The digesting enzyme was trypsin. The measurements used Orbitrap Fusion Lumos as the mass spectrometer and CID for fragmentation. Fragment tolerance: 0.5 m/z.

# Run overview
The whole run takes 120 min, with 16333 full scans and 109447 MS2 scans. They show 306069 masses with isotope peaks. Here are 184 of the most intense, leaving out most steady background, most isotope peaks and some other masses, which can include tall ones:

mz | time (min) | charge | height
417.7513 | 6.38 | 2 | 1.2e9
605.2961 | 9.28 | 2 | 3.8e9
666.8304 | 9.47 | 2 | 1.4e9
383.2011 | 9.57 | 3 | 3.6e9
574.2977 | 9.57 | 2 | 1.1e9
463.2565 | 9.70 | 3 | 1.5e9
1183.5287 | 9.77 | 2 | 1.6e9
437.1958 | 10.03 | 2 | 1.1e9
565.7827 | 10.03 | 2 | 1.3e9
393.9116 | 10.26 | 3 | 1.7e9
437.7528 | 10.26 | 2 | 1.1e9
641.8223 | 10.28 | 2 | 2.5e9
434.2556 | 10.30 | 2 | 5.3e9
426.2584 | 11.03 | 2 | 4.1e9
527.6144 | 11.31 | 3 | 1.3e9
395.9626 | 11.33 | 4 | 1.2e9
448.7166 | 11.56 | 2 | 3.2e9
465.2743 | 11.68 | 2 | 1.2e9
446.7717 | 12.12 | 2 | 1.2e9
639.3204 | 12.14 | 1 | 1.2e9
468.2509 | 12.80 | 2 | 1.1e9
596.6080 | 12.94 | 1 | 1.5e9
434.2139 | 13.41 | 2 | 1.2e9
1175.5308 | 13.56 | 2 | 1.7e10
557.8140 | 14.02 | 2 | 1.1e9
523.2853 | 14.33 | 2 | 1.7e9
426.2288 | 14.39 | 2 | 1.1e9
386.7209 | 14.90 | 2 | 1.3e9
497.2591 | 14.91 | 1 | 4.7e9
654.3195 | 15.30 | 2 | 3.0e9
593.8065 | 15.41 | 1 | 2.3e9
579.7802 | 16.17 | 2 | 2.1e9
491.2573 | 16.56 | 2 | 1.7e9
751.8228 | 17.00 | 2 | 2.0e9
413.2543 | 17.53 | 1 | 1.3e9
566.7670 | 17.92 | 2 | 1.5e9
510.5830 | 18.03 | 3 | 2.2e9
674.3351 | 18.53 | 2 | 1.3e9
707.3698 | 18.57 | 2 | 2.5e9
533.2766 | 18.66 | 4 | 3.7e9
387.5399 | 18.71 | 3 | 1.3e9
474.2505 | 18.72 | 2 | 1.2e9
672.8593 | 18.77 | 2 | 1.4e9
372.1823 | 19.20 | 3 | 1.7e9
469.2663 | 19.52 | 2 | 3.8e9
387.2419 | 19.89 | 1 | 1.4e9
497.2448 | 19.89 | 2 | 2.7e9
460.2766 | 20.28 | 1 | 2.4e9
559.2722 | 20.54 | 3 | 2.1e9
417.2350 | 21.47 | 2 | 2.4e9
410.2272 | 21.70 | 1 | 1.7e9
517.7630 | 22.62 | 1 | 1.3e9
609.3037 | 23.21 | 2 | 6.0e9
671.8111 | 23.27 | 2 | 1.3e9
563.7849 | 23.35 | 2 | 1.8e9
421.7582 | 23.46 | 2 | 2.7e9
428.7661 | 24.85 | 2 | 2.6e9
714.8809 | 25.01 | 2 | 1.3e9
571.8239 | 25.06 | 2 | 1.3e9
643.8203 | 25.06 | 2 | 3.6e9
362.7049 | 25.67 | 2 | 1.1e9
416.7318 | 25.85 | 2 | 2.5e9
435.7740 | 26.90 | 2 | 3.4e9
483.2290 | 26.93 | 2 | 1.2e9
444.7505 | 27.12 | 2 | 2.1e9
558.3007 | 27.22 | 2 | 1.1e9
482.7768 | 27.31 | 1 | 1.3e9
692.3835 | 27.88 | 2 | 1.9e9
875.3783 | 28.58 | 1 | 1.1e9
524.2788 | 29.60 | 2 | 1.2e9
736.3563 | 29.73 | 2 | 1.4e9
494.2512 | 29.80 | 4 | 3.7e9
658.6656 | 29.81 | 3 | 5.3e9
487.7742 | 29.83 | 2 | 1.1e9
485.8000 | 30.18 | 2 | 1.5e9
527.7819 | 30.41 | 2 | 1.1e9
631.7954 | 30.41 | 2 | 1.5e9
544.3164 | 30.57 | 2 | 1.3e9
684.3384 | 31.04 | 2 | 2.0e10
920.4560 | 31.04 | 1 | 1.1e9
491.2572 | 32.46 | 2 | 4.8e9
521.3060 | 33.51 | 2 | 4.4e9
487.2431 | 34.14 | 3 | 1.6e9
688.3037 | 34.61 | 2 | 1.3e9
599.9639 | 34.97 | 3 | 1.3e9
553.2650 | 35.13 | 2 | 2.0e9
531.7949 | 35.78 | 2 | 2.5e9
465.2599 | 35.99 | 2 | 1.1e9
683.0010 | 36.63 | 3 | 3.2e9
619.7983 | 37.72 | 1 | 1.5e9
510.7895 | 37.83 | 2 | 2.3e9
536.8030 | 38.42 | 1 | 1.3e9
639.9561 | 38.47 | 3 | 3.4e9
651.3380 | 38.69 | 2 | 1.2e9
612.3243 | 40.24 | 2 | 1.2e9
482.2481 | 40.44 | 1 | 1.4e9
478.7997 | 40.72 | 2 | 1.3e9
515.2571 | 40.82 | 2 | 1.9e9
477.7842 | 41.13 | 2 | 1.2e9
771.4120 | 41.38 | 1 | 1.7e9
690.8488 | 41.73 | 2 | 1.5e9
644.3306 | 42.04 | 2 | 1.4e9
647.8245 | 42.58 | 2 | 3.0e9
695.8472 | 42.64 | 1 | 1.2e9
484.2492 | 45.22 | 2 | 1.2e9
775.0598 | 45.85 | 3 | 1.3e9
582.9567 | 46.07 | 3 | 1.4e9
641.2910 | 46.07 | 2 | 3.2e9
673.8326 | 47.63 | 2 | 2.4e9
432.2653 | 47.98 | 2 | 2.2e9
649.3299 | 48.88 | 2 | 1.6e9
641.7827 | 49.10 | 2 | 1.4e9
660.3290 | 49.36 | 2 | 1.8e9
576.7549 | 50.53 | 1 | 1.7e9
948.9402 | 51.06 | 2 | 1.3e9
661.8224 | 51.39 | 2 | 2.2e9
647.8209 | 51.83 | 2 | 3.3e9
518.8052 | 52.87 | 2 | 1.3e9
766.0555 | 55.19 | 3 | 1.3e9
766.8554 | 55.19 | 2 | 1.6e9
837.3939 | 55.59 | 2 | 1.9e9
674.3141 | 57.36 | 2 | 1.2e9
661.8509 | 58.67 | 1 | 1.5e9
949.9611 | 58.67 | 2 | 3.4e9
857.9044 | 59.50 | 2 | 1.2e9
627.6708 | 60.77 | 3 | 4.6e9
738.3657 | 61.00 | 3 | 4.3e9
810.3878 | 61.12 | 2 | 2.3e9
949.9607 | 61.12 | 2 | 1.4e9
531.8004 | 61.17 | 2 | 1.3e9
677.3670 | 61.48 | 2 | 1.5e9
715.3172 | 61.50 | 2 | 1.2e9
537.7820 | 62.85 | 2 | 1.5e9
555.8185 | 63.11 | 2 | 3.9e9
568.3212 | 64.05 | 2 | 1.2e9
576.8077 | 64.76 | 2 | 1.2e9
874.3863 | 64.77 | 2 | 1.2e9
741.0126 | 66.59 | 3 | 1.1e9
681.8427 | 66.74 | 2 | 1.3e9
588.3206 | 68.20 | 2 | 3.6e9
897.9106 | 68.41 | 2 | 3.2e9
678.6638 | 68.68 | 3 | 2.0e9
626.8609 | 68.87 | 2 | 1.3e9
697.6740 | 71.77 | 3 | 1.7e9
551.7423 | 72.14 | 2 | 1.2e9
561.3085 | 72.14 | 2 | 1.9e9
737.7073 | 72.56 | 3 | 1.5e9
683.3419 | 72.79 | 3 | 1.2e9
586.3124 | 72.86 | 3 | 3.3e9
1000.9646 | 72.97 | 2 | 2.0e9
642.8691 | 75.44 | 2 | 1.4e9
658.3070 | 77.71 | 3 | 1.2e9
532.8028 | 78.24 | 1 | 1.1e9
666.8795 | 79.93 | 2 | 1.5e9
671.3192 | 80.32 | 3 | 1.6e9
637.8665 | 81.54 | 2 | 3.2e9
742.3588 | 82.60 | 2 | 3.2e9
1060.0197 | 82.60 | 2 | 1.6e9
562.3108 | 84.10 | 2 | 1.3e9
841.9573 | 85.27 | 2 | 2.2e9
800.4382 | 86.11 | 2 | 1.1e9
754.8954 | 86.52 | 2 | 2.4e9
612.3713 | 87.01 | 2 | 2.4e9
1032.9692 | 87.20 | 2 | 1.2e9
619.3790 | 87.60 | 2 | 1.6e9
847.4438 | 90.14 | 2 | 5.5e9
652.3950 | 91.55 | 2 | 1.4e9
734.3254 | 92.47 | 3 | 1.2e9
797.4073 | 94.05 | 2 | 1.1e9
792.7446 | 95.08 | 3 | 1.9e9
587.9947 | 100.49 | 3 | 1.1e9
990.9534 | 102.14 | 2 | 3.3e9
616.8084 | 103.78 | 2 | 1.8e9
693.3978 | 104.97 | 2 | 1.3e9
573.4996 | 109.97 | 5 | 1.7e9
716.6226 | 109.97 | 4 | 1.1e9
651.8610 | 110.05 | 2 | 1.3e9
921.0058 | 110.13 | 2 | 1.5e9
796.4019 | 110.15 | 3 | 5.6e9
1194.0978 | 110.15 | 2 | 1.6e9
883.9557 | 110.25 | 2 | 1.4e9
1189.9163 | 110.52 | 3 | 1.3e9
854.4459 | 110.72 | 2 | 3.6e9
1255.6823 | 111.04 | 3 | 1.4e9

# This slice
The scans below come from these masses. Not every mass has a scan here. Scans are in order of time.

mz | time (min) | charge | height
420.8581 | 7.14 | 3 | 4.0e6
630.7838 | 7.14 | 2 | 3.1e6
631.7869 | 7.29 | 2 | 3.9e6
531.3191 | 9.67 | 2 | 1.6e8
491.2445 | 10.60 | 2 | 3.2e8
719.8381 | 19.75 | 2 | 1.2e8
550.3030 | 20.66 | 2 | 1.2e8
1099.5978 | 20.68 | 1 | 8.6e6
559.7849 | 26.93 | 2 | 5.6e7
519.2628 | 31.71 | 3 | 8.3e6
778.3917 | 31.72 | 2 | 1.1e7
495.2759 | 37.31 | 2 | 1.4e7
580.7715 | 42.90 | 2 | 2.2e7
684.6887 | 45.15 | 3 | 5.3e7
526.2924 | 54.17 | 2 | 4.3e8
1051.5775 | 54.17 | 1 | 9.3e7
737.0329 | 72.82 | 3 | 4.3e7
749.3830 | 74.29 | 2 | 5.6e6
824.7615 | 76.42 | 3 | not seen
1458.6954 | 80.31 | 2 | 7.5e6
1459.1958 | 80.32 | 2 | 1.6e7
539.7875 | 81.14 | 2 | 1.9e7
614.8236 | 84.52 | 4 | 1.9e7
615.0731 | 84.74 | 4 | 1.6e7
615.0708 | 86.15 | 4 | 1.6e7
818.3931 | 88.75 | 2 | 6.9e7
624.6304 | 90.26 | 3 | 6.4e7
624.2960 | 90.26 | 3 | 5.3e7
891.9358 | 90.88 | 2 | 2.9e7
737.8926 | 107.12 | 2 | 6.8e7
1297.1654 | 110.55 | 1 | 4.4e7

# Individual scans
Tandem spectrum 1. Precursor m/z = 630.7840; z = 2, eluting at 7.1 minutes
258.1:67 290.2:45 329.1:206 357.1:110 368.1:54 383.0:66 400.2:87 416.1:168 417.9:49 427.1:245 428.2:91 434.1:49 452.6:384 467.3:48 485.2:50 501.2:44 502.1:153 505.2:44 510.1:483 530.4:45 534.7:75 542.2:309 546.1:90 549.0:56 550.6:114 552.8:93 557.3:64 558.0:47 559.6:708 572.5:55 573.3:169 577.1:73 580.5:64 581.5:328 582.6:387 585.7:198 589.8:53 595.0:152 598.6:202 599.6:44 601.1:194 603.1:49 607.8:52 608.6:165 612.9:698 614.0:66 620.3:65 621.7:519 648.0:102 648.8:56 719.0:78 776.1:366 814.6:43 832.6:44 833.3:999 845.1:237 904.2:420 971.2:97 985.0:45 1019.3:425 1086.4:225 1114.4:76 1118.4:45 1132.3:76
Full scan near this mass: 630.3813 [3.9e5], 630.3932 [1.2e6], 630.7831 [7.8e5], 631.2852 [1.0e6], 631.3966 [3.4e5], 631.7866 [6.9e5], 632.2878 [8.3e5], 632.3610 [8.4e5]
First choice: AAVDAGYADHDR (99%)
Peak annotations: 290.2 y2, 329.1 a4, 357.1 b4, 400.2 a5, 427.1 y3, 452.6 y8++, 467.3 b6-H2O, 485.2 b6, 510.1 y9++, 542.2 y4, 550.6 y10-H2O++, 559.6 y10++, 595.0 y11++ or y5-H2O, 612.9 y5, 614.0 y5 isotope, 620.3 a7, 621.7 parent-H2O++, 648.0 b7, 648.8 b7 isotope, 776.1 y6, 833.3 y7, 904.2 y8, 971.2 b10, 1019.3 y9, 1086.4 b11, 1118.4 y10

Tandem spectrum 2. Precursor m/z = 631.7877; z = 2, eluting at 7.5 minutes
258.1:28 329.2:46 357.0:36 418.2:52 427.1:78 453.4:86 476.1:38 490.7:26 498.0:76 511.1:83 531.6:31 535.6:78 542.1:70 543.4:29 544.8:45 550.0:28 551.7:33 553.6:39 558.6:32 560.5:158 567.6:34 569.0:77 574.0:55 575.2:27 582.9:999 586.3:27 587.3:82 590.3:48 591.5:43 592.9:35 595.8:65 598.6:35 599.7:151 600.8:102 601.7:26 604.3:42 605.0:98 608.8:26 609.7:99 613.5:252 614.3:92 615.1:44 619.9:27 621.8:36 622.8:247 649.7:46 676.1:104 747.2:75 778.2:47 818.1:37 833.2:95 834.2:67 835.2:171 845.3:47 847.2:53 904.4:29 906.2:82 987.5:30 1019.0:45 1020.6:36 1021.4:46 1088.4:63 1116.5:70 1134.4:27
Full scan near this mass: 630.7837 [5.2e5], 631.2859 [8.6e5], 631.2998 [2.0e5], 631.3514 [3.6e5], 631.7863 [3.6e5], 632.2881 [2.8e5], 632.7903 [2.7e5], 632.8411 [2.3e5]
First choice: AAVDAGYADHDR at M+2 (60%); alternatively LENKEDPM[+15.9949]DR (10%)
Peak annotations, taking the likeliest candidate: 357.0 b4, 427.1 y3, 542.1 y4, 622.8 parent-NH3++, 833.2 y7, 904.4 y8

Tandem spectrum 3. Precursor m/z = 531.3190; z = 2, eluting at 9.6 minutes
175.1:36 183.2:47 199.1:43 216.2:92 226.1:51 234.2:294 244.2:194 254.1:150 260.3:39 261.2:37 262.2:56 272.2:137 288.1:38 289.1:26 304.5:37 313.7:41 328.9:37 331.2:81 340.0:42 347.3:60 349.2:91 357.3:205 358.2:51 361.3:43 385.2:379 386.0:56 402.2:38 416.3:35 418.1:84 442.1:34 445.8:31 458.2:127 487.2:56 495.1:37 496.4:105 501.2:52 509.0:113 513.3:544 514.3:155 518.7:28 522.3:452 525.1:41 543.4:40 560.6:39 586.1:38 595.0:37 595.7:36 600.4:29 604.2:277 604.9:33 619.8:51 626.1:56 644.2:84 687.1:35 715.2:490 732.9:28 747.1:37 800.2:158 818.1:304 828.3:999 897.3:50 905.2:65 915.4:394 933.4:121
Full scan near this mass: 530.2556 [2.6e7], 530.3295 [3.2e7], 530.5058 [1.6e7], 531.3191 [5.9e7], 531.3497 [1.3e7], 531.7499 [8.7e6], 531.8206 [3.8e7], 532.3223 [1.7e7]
First choice: RATLTTAISK (95%)
Peak annotations: 234.2 y2, 272.2 b5++, 418.1 y4, 442.1 b4, 458.2 b9++, 501.2 y5-H2O, 522.3 parent-H2O++, 525.1 b5-H2O, 626.1 b6-H2O, 644.2 b6, 715.2 b7, 828.3 b8, 897.3 b9-H2O, 915.4 b9

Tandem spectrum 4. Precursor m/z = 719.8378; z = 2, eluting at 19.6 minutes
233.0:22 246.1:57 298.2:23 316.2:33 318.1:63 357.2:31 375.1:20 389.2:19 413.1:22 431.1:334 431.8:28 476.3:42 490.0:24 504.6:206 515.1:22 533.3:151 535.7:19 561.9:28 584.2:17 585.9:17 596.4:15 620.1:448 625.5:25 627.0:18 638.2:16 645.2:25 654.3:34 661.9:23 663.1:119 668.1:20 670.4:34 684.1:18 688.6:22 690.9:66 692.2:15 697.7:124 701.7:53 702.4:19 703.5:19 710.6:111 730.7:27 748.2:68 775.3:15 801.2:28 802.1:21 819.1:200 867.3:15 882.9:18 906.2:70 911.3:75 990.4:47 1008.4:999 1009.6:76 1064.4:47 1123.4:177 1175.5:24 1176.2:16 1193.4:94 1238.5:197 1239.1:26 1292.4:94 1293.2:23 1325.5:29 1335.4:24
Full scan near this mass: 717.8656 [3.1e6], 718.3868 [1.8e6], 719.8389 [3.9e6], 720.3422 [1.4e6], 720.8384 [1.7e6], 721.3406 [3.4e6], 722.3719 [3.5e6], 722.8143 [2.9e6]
First choice: LSDDPYQSGTEVK (99%)
Peak annotations: 246.1 y2, 298.2 b3-H2O, 357.2 y3-H2O, 375.1 y3, 413.1 b4-H2O, 431.1 b4, 476.3 y4, 504.6 y9++, 515.1 y5-H2O, 533.3 y5, 620.1 y6, 663.1 y12++ or a6, 710.6 parent-H2O++, 748.2 y7, 801.2 b7-H2O, 819.1 b7, 906.2 b8, 911.3 y8, 990.4 y9-H2O, 1008.4 y9, 1064.4 b10, 1123.4 y10, 1175.5 b11-H2O, 1193.4 b11, 1238.5 y11, 1292.4 b12, 1325.5 y12

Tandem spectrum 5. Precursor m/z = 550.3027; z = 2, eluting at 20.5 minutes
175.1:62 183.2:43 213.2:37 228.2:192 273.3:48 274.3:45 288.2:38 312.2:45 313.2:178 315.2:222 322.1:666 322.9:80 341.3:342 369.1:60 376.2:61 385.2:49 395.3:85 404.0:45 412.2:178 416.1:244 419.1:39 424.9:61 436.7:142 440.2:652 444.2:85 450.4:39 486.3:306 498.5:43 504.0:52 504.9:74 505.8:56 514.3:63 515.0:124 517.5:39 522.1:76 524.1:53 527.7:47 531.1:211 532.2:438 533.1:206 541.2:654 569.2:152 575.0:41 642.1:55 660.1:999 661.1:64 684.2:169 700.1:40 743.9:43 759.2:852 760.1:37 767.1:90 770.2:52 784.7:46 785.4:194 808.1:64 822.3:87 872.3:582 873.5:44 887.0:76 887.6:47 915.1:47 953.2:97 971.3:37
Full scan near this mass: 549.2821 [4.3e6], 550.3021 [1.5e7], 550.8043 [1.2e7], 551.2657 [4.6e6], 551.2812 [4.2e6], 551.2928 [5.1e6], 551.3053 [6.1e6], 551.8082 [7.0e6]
First choice: AGVLVEDTPAK (99%)
Peak annotations: 228.2 b3, 313.2 a4, 315.2 y3, 341.3 b4, 412.2 a5, 416.1 y4, 436.7 y8++, 440.2 b5, 486.3 y9++, 515.0 y10++, 531.1 y5, 541.2 parent-H2O++, 569.2 b6, 660.1 y6, 661.1 y6 isotope, 684.2 b7, 759.2 y7, 760.1 y7 isotope, 785.4 b8, 872.3 y8, 953.2 b10

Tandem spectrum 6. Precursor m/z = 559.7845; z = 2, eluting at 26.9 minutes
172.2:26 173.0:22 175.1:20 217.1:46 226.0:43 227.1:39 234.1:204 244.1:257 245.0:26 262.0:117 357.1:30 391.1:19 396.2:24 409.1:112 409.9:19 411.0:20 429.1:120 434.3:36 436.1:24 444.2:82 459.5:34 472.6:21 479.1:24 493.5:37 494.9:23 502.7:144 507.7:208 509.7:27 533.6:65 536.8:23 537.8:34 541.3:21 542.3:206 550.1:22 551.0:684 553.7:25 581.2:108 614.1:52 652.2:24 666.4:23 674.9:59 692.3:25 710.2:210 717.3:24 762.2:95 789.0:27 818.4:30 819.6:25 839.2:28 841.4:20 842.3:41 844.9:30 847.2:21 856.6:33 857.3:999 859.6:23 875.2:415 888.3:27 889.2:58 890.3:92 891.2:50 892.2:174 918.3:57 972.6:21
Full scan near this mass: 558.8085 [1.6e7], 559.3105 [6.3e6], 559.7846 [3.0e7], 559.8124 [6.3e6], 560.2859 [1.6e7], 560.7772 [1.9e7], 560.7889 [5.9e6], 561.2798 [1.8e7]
First choice: NFFEHSIPK (99%)
Peak annotations: 226.0 y2-H2O, 234.1 a2, 244.1 y2, 262.0 b2, 357.1 y3, 391.1 b3-H2O, 409.1 b3, 429.1 y7++ or b7-H2O++, 444.2 y4, 502.7 y8++, 551.0 parent-H2O++, 581.2 y5, 692.3 y6-H2O, 710.2 y6, 762.2 b6, 857.3 y7, 875.2 b7

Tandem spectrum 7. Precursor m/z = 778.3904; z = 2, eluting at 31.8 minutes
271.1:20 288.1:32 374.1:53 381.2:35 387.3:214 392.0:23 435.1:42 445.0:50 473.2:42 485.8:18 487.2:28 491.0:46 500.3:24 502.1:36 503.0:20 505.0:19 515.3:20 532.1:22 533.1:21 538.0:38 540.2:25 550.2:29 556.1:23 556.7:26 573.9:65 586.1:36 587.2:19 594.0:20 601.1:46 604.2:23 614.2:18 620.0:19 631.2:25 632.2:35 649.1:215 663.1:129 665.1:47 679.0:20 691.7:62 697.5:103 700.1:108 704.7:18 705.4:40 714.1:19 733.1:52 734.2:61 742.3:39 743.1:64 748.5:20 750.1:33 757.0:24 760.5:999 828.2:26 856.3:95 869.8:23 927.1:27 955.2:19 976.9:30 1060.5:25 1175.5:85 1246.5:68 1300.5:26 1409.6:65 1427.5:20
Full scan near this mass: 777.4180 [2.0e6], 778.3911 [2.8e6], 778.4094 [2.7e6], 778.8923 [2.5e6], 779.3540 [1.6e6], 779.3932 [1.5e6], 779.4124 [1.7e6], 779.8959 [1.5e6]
First choice: VRESEVGVGFDAYK (90%)
Peak annotations: 381.2 y3, 601.1 b5, 700.1 y6 or b6, 856.3 y8 or b8, 1060.5 b10, 1175.5 b11, 1246.5 b12, 1300.5 y12, 1409.6 b13

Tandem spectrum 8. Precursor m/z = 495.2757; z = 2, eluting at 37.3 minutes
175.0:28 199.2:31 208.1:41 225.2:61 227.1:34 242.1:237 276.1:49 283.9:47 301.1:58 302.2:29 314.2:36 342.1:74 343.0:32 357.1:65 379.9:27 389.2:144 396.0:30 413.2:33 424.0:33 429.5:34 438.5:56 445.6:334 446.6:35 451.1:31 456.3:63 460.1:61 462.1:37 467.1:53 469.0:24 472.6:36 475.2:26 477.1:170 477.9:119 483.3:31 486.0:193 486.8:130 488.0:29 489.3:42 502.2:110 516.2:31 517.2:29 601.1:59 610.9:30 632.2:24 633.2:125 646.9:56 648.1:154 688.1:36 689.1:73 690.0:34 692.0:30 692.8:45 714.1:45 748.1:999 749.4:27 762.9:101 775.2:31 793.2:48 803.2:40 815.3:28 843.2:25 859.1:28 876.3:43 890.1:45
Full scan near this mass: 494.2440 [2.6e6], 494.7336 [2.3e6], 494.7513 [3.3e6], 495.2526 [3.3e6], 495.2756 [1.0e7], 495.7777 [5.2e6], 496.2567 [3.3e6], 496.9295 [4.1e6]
First choice: LQDMILTR (99%)
Peak annotations: 175.0 y1, 225.2 b2-NH3, 242.1 b2, 276.1 y2, 357.1 b3, 389.2 y3, 486.0 parent-H2O++, 502.2 y4, 601.1 b5, 633.2 y5, 748.1 y6, 815.3 b7, 876.3 y7

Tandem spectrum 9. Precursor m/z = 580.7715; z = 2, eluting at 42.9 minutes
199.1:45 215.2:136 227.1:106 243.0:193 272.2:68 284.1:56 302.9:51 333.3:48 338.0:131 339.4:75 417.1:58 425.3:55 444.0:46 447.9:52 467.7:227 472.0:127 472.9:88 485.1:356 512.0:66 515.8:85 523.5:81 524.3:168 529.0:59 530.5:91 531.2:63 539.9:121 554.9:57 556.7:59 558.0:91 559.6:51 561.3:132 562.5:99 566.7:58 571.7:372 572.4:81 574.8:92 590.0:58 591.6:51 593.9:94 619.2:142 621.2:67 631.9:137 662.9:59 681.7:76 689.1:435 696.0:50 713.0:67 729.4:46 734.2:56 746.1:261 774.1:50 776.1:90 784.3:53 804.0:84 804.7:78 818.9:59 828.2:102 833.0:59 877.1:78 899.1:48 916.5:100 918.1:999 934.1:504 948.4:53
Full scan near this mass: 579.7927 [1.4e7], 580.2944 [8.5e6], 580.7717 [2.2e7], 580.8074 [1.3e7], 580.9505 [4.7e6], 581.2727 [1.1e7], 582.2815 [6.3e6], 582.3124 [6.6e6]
First choice: LENDGFFYR (99%)
Peak annotations: 243.0 b2, 338.0 y2, 444.0 a4, 472.0 b4, 485.1 y3, 512.0 b5-NH3, 524.3 y8++, 529.0 b5, 571.7 parent-H2O++, 572.4 parent-NH3++, 631.9 y4, 689.1 y5, 804.0 y6, 918.1 y7

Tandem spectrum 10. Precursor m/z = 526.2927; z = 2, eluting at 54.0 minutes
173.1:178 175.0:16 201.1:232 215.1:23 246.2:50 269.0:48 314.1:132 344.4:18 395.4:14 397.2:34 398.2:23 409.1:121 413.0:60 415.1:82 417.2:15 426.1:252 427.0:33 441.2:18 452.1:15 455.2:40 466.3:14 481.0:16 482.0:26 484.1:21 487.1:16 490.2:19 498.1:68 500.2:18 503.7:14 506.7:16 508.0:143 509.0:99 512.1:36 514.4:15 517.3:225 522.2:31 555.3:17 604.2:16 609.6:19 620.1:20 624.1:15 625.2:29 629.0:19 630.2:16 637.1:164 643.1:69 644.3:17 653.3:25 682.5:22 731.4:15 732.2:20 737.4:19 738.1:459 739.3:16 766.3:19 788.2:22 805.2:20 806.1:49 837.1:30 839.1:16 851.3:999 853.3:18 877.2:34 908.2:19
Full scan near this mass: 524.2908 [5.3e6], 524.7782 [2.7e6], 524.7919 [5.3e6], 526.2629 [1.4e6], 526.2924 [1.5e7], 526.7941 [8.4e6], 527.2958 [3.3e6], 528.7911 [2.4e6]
First choice: SIITDIYAR (99%)
Peak annotations: 173.1 a2, 201.1 b2, 246.2 y2, 314.1 b3, 397.2 b4-H2O, 409.1 y3, 415.1 b4, 426.1 y7++, 512.1 b5-H2O, 517.3 parent-H2O++, 522.2 y4, 620.1 y5-NH3, 625.2 b6-H2O, 637.1 y5, 643.1 b6, 644.3 b6 isotope, 738.1 y6, 788.2 b7-H2O, 806.1 b7, 851.3 y7, 877.2 b8

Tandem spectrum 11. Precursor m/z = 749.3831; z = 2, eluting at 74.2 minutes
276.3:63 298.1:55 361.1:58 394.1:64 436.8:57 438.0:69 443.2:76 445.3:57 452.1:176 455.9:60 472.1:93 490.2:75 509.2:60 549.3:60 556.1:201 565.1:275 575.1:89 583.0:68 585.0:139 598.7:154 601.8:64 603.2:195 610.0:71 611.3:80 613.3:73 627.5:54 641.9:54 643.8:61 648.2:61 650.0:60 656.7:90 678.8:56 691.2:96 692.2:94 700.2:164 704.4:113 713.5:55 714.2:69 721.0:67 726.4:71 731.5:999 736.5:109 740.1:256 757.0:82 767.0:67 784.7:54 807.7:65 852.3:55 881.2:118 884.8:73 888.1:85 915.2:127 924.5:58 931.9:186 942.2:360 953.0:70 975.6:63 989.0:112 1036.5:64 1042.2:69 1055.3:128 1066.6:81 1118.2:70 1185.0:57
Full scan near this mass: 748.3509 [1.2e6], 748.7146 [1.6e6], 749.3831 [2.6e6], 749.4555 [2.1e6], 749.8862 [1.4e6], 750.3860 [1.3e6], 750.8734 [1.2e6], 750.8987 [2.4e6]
First choice: ALEELGQFTFSQK (99%)
Peak annotations: 509.2 y4, 556.1 b5, 610.0 y5, 613.3 b6, 757.0 y6, 888.1 b8, 942.2 y8, 989.0 b9, 1055.3 y9, 1118.2 b10-H2O

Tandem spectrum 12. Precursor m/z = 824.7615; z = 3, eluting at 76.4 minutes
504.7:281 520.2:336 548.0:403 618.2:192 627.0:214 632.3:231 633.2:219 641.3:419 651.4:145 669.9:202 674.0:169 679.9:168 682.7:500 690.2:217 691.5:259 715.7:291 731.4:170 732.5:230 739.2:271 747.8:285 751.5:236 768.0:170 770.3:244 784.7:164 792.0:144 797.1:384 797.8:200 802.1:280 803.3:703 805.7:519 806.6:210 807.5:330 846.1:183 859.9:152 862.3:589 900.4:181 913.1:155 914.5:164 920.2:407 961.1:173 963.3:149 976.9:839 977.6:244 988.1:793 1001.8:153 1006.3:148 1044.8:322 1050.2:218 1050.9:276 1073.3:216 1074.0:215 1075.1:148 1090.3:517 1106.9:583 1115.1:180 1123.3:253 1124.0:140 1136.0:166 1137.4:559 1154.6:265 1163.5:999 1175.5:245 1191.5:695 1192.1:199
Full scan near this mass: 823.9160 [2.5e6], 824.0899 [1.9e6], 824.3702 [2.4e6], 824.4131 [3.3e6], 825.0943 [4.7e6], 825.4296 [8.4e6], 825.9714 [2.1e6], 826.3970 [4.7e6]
First choice: IIRHPNYNSWTLDNDIM[+15.9949]LIK (99%)
Peak annotations: 504.7 b8++, 520.2 y4 or b4, 641.3 b10++, 731.4 b6, 805.7 b13++, 862.3 y7, 920.2 b15++, 976.9 y16++ or b16++, 1106.9 b18++, 1163.5 b19++, 1191.5 y10

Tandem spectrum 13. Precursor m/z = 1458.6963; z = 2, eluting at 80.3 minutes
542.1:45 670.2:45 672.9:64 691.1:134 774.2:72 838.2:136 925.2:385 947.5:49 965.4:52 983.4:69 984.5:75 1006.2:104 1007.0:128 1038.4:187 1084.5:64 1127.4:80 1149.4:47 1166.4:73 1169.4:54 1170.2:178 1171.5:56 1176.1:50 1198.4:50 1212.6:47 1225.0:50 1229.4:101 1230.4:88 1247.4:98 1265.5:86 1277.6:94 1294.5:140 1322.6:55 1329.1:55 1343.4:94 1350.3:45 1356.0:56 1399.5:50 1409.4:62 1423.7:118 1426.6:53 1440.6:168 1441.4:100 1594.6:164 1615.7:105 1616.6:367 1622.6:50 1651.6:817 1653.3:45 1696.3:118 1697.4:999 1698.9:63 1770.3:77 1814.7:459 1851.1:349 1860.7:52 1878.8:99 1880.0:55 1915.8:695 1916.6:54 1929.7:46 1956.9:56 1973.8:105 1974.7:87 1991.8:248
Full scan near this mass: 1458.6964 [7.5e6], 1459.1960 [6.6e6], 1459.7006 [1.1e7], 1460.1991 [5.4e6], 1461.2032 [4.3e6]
First choice: GTTSISQVNLTYGGNEQQLSFTQDEAK (99%)
Peak annotations: 691.1 y6, 774.2 b8, 838.2 y7, 925.2 y8, 983.4 b10-H2O, 984.5 b10-NH3, 1038.4 y9, 1084.5 b11-H2O, 1149.4 y10-NH3, 1166.4 y10, 1229.4 y22++, 1247.4 b12-H2O, 1265.5 b12, 1277.6 y11-NH3, 1294.5 y11, 1322.6 b13, 1329.1 y24++, 1423.7 y12, 1594.6 y14, 1622.6 b16, 1651.6 y15, 1814.7 y16, 1860.7 b18-H2O, 1878.8 b18, 1880.0 b18 isotope, 1915.8 y17, 1916.6 y17 isotope, 1973.8 b19-H2O, 1974.7 b19-H2O isotope, 1991.8 b19

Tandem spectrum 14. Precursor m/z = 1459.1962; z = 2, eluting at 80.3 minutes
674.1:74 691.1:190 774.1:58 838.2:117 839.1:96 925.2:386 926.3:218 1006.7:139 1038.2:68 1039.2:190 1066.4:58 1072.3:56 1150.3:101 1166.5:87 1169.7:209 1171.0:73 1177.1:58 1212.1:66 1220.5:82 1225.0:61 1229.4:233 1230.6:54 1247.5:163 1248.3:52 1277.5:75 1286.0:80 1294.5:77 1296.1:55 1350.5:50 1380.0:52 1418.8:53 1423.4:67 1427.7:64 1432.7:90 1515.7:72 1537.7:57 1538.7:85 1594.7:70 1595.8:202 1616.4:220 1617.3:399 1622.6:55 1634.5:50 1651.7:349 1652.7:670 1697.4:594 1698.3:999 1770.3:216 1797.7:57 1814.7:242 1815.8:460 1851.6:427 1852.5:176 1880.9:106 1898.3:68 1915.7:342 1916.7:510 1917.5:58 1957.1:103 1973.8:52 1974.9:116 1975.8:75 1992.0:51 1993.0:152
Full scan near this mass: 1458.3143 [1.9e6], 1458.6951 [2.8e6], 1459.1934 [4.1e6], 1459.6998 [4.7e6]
First choice: GTTSISQVNLTYGGNEQQLSFTQDEAK at M+1 (90%); alternatively GTTSISQVNLTYGGN[+0.9840]EQQLSFTQDEAK (10%)
Peak annotations, taking the likeliest candidate: 674.1 y6-NH3, 691.1 y6, 774.1 b8, 838.2 y7, 925.2 y8, 926.3 y8 isotope, 1038.2 y9, 1166.5 y10, 1229.4 y22++, 1247.5 b12-H2O, 1277.5 y11-NH3, 1286.0 y23++, 1423.4 y12, 1537.7 y13, 1622.6 b16, 1634.5 y15-NH3, 1651.7 y15, 1797.7 y16-NH3, 1814.7 y16, 1915.7 y17, 1973.8 b19-H2O, 1974.9 b19-NH3, 1975.8 b19-NH3 isotope, 1992.0 b19

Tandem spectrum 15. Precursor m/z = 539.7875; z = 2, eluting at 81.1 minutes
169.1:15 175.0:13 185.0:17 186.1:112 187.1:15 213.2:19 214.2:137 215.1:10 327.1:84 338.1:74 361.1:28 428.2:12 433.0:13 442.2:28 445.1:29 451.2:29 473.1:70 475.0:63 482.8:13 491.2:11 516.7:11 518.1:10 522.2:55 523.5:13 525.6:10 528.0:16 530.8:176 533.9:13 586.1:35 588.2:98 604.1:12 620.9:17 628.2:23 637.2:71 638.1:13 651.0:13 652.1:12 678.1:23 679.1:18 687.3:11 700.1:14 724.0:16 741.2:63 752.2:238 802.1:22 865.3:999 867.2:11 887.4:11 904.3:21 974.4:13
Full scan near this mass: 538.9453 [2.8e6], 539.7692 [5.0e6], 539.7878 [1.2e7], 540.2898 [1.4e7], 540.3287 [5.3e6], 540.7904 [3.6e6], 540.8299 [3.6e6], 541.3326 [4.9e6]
First choice: NVIDWLYR (99%)
Peak annotations: 186.1 a2, 214.2 b2, 327.1 b3, 338.1 y2, 442.2 b4, 451.2 y3, 530.8 parent-H2O++, 628.2 b5, 637.2 y4, 638.1 y4 isotope, 741.2 b6, 752.2 y5, 865.3 y6, 904.3 b7

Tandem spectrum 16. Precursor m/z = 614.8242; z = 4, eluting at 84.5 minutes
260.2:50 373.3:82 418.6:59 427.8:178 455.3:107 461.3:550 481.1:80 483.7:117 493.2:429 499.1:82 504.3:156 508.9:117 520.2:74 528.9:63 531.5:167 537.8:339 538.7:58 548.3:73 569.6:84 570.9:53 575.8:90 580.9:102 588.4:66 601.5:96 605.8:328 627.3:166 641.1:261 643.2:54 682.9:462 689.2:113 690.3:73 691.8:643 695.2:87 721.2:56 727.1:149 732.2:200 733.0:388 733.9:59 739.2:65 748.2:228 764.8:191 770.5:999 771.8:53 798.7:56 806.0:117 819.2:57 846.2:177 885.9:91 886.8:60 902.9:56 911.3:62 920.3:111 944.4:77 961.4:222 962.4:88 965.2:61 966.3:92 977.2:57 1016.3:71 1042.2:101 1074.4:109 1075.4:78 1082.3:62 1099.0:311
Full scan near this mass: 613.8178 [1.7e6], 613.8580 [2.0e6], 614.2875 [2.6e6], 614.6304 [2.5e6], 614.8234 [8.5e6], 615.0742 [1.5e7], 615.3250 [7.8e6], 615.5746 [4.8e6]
Relative to scan 12, this peptide measures about 15.99 Da lighter. Shared peaks include scan 12's b10++ and b13++. Shifted by that mass, divided by the ion's charge: that scan's b18++ to 1099.0, y7 to 846.2.
First choice: IIRHPNYNSWTLDNDIMLIK (99%)
Peak annotations: 260.2 y2, 373.3 y3, 481.1 y8++, 504.3 y4, 520.2 b4, 537.8 b13+++ or y9++, 548.3 b9++, 575.8 b14+++, 588.4 y10++, 641.1 b10++, 682.9 b11-H2O++, 691.8 b11++, 732.2 y6, 733.0 b18+++, 748.2 b12++, 806.0 b13++, 846.2 y7, 920.3 y15++ or b15++, 944.4 y8-NH3, 961.4 y8, 962.4 y8 isotope, 977.2 b16++, 1042.2 b17++, 1074.4 y9, 1075.4 y9 isotope, 1099.0 b18++

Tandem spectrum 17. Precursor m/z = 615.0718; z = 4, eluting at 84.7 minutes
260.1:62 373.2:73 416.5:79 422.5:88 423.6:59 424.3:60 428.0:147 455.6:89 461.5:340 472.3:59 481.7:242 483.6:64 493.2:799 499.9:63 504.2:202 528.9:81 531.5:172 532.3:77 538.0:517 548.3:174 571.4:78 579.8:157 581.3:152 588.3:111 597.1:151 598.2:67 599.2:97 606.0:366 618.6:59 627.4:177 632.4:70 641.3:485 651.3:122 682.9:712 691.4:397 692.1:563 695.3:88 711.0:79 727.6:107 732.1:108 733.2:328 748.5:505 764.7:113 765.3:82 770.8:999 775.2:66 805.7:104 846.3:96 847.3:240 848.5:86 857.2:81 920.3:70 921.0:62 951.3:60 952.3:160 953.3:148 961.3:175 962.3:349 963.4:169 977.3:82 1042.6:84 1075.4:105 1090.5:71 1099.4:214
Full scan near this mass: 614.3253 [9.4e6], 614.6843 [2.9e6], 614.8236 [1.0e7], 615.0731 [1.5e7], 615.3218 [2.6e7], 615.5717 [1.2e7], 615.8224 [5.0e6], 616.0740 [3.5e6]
Relative to scan 16, the neutral mass is about 0.99 Da heavier. Shared peaks include that scan's b12++, b13++, b16++, b18++, y2, y3, y4 and y6.
First choice: IIRHPNYNSWTLDN[+0.9840]DIMLIK (70%); alternatively IIRHPNYNSWTLDNDIMLIK at M+1 (5%)
Peak annotations, taking the likeliest candidate: 260.1 y2, 373.2 y3, 424.3 y7++, 428.0 b10+++, 461.5 b11+++, 481.7 y8++, 504.2 y4, 548.3 b9++, 579.8 y10-H2O++, 599.2 b5-H2O or y5-H2O, 632.4 b10-H2O++, 641.3 b10++, 682.9 b11-H2O++, 692.1 b11++, 732.1 y6, 748.5 b12++, 805.7 b13++, 847.3 y7, 848.5 y7 isotope, 962.3 y8, 963.4 y8 isotope, 977.3 b16++, 1075.4 y9, 1090.5 b18-H2O++, 1099.4 b18++

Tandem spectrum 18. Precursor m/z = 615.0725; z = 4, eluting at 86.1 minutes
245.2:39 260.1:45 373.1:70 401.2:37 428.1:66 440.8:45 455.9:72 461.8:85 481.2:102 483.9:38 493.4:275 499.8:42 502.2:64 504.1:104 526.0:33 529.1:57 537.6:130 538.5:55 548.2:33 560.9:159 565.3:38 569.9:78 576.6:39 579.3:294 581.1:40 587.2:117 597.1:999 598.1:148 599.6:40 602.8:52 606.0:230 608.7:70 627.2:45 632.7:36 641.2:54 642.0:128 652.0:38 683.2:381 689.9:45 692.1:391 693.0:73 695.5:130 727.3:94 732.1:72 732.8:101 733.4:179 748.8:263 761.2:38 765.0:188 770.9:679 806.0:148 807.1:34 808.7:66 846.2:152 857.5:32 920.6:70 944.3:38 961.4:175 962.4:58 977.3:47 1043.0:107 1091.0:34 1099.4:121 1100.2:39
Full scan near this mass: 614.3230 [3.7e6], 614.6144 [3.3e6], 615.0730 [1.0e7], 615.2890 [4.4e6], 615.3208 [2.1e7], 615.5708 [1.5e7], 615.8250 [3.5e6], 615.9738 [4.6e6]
First choice: IIRHPNYNSWTLDNDIMLIK at M+1 (50%); alternatively IIRHPNYN[+0.9840]SWTLDNDIMLIK (10%); alternatively IIRHPN[+0.9840]YNSWTLDNDIMLIK (10%); alternatively IIRHPNYNSWTLDN[+0.9840]DIMLIK (10%)
Peak annotations, taking the likeliest candidate: 260.1 y2, 373.1 y3, 461.8 b11+++, 481.2 y8++, 502.2 b4-H2O, 504.1 y4, 537.6 y9++ or b13+++, 548.2 b9++, 579.3 y10-H2O++, 641.2 b10++, 683.2 b11-H2O++ or b11-NH3++, 692.1 y17+++ or b11++, 695.5 b17+++, 732.1 y6, 748.8 b12++, 770.9 b19+++, 806.0 b13++, 846.2 y7, 961.4 y8, 962.4 y8 isotope, 1043.0 b17++, 1099.4 b18++

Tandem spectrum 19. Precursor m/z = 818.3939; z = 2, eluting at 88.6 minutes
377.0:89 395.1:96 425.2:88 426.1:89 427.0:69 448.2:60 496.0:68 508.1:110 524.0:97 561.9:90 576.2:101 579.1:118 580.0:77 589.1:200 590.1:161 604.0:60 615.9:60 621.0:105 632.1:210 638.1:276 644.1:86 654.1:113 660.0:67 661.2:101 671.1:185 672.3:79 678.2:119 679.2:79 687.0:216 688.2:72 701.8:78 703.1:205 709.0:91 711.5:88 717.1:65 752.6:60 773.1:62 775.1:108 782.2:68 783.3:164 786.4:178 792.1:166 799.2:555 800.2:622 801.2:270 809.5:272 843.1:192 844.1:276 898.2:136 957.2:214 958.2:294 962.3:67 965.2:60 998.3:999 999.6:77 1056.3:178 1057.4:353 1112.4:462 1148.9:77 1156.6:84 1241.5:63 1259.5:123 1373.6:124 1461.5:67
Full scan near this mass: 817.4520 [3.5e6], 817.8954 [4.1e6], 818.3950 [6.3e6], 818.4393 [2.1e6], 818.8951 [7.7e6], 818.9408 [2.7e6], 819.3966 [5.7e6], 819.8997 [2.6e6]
First choice: YVNFNPTEYLGYR (99%)
Peak annotations: 377.0 b3, 395.1 y3, 496.0 a4, 508.1 y4, 524.0 b4, 621.0 b5-NH3, 638.1 b5, 654.1 y5-NH3, 671.1 y5, 672.3 y5 isotope, 717.1 b6-H2O, 782.2 y6-H2O, 783.3 y6-NH3, 800.2 y6, 801.2 y6 isotope, 809.5 parent-H2O++, 965.2 b8, 998.3 y8, 1112.4 y9, 1259.5 y10, 1373.6 y11, 1461.5 b12

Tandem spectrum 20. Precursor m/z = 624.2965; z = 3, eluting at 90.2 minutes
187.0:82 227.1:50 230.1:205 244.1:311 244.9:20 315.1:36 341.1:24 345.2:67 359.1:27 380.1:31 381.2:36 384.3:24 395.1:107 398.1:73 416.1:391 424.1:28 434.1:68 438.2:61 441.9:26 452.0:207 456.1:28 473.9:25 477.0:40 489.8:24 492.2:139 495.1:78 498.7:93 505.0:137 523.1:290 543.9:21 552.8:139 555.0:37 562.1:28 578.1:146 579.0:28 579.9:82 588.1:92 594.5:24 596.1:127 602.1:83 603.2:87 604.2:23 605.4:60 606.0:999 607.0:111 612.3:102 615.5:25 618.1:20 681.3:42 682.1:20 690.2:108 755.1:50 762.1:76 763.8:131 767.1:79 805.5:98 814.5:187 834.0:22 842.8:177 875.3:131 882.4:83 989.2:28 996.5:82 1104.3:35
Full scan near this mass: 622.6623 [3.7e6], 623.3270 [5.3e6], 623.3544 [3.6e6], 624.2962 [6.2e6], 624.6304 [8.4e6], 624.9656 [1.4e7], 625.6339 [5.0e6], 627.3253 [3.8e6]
First choice: DAGYHFAINDFQFTPK (99%)
Peak annotations: 187.0 b2, 244.1 y2 or b3, 345.2 y3, 384.3 y6++, 438.2 b8++, 492.2 y4, 498.7 y8++, 552.8 b10++, 603.2 y5-NH3, 604.2 y5-NH3 isotope, 690.2 b12++, 763.8 b13++, 805.5 b14-H2O++ or y13-H2O++, 814.5 b14++ or y13++, 842.8 y14++, 875.3 b8, 882.4 y7, 996.5 y8

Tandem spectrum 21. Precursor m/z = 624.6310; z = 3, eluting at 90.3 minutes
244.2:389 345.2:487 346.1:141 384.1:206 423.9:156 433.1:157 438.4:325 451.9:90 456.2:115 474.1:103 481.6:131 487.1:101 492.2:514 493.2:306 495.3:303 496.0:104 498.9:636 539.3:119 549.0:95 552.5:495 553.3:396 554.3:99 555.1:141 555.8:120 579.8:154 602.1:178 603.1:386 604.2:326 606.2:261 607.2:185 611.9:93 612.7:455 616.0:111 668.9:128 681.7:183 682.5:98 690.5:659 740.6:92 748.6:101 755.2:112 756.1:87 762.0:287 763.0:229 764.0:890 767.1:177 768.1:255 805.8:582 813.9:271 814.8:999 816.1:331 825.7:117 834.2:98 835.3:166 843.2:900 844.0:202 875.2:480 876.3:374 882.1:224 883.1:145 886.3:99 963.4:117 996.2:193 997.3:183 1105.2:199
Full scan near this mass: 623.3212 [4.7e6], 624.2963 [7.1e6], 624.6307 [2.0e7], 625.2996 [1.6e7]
First choice: DAGYHFAINDFQFTPK at M+1 (99%)
Peak annotations: 244.2 y2, 345.2 y3, 384.1 y6++, 438.4 b8++, 492.2 y4, 495.3 b9++, 498.9 y8++, 552.5 b10++, 555.1 y9++, 690.5 b12++, 764.0 b13++, 814.8 y13++ or b14++, 843.2 y14++, 875.2 b8

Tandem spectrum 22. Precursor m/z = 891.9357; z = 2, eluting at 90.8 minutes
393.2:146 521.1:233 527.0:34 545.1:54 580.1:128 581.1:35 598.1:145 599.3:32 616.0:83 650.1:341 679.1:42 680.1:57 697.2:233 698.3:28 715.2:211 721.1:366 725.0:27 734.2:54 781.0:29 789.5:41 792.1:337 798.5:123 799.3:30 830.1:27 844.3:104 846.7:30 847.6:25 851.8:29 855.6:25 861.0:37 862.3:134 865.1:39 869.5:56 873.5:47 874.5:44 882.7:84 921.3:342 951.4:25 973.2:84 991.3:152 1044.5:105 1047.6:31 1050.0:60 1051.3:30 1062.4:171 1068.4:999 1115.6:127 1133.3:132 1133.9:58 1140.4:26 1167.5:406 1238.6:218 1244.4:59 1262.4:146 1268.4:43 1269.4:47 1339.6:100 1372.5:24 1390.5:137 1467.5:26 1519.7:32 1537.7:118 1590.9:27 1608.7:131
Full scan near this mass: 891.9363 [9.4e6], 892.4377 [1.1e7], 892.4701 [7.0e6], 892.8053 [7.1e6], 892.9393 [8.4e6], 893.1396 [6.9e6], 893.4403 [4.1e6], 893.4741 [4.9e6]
First choice: SVEQTAVFEAAEQFAR (99%)
Peak annotations: 393.2 y3, 521.1 y4, 527.0 b5-H2O, 545.1 b5, 598.1 b6-H2O, 616.0 b6, 650.1 y5, 697.2 b7-H2O, 715.2 b7, 721.1 y6, 734.2 y13++, 792.1 y7, 844.3 b8-H2O, 862.3 b8, 882.7 parent-H2O++, 921.3 y8, 973.2 b9-H2O, 991.3 b9, 1044.5 b10-H2O, 1051.3 y9-NH3, 1062.4 b10, 1068.4 y9, 1133.3 b11, 1167.5 y10, 1238.6 y11, 1244.4 b12-H2O, 1262.4 b12, 1339.6 y12, 1372.5 b13-H2O, 1390.5 b13, 1467.5 y13, 1519.7 b14-H2O, 1537.7 b14, 1608.7 b15

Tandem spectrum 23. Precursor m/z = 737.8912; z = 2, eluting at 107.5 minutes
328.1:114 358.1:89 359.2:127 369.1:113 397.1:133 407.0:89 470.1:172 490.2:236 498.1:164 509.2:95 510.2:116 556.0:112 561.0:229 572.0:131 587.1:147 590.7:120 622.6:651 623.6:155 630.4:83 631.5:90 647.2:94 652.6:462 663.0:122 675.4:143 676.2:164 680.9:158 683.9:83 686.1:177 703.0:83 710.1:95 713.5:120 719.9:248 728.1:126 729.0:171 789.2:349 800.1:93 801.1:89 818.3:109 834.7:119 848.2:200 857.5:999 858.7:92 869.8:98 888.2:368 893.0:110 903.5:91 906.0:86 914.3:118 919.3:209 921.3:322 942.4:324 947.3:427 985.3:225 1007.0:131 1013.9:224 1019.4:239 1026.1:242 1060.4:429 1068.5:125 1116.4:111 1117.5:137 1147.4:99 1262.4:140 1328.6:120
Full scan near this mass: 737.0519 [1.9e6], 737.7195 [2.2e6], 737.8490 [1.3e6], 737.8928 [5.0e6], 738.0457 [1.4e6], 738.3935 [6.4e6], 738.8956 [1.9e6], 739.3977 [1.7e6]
First choice: EEGVIFDLLTNPK (50%)
Peak annotations: 358.1 y3, 397.1 b4-H2O, 510.2 b5-H2O, 675.4 b6, 729.0 parent-H2O++, 903.5 b8, 947.3 y8, 1060.4 y9, 1117.5 b10, 1328.6 b12

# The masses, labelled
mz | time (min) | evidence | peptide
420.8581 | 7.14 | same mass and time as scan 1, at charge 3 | AAVDAGYADHDR
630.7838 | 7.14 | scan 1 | AAVDAGYADHDR
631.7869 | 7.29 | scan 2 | AAVDAGYADHDR at M+2 (uncertain)
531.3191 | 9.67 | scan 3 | RATLTTAISK
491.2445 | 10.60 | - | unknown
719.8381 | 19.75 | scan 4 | LSDDPYQSGTEVK
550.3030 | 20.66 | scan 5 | AGVLVEDTPAK
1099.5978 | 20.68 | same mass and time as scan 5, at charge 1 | AGVLVEDTPAK
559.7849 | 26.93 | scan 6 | NFFEHSIPK
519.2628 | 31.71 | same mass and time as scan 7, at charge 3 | VRESEVGVGFDAYK
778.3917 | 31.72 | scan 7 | VRESEVGVGFDAYK
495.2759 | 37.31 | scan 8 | LQDMILTR
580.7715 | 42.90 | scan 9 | LENDGFFYR
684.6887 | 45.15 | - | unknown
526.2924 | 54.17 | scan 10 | SIITDIYAR
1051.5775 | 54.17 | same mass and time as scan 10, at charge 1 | SIITDIYAR
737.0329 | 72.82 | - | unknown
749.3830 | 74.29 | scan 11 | ALEELGQFTFSQK
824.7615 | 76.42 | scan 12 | IIRHPNYNSWTLDNDIM[+15.9949]LIK
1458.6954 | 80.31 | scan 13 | GTTSISQVNLTYGGNEQQLSFTQDEAK
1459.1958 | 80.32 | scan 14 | GTTSISQVNLTYGGNEQQLSFTQDEAK at M+1
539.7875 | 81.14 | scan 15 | NVIDWLYR
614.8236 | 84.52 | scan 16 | IIRHPNYNSWTLDNDIMLIK
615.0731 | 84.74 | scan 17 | IIRHPNYNSWTLDN[+0.9840]DIMLIK (uncertain)
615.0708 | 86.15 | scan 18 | IIRHPNYNSWTLDNDIMLIK at M+1 (modification uncertain)
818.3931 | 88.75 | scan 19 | YVNFNPTEYLGYR
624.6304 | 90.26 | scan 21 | DAGYHFAINDFQFTPK at M+1
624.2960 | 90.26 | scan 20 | DAGYHFAINDFQFTPK
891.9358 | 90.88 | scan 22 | SVEQTAVFEAAEQFAR
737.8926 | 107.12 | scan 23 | EEGVIFDLLTNPK (only a guess)
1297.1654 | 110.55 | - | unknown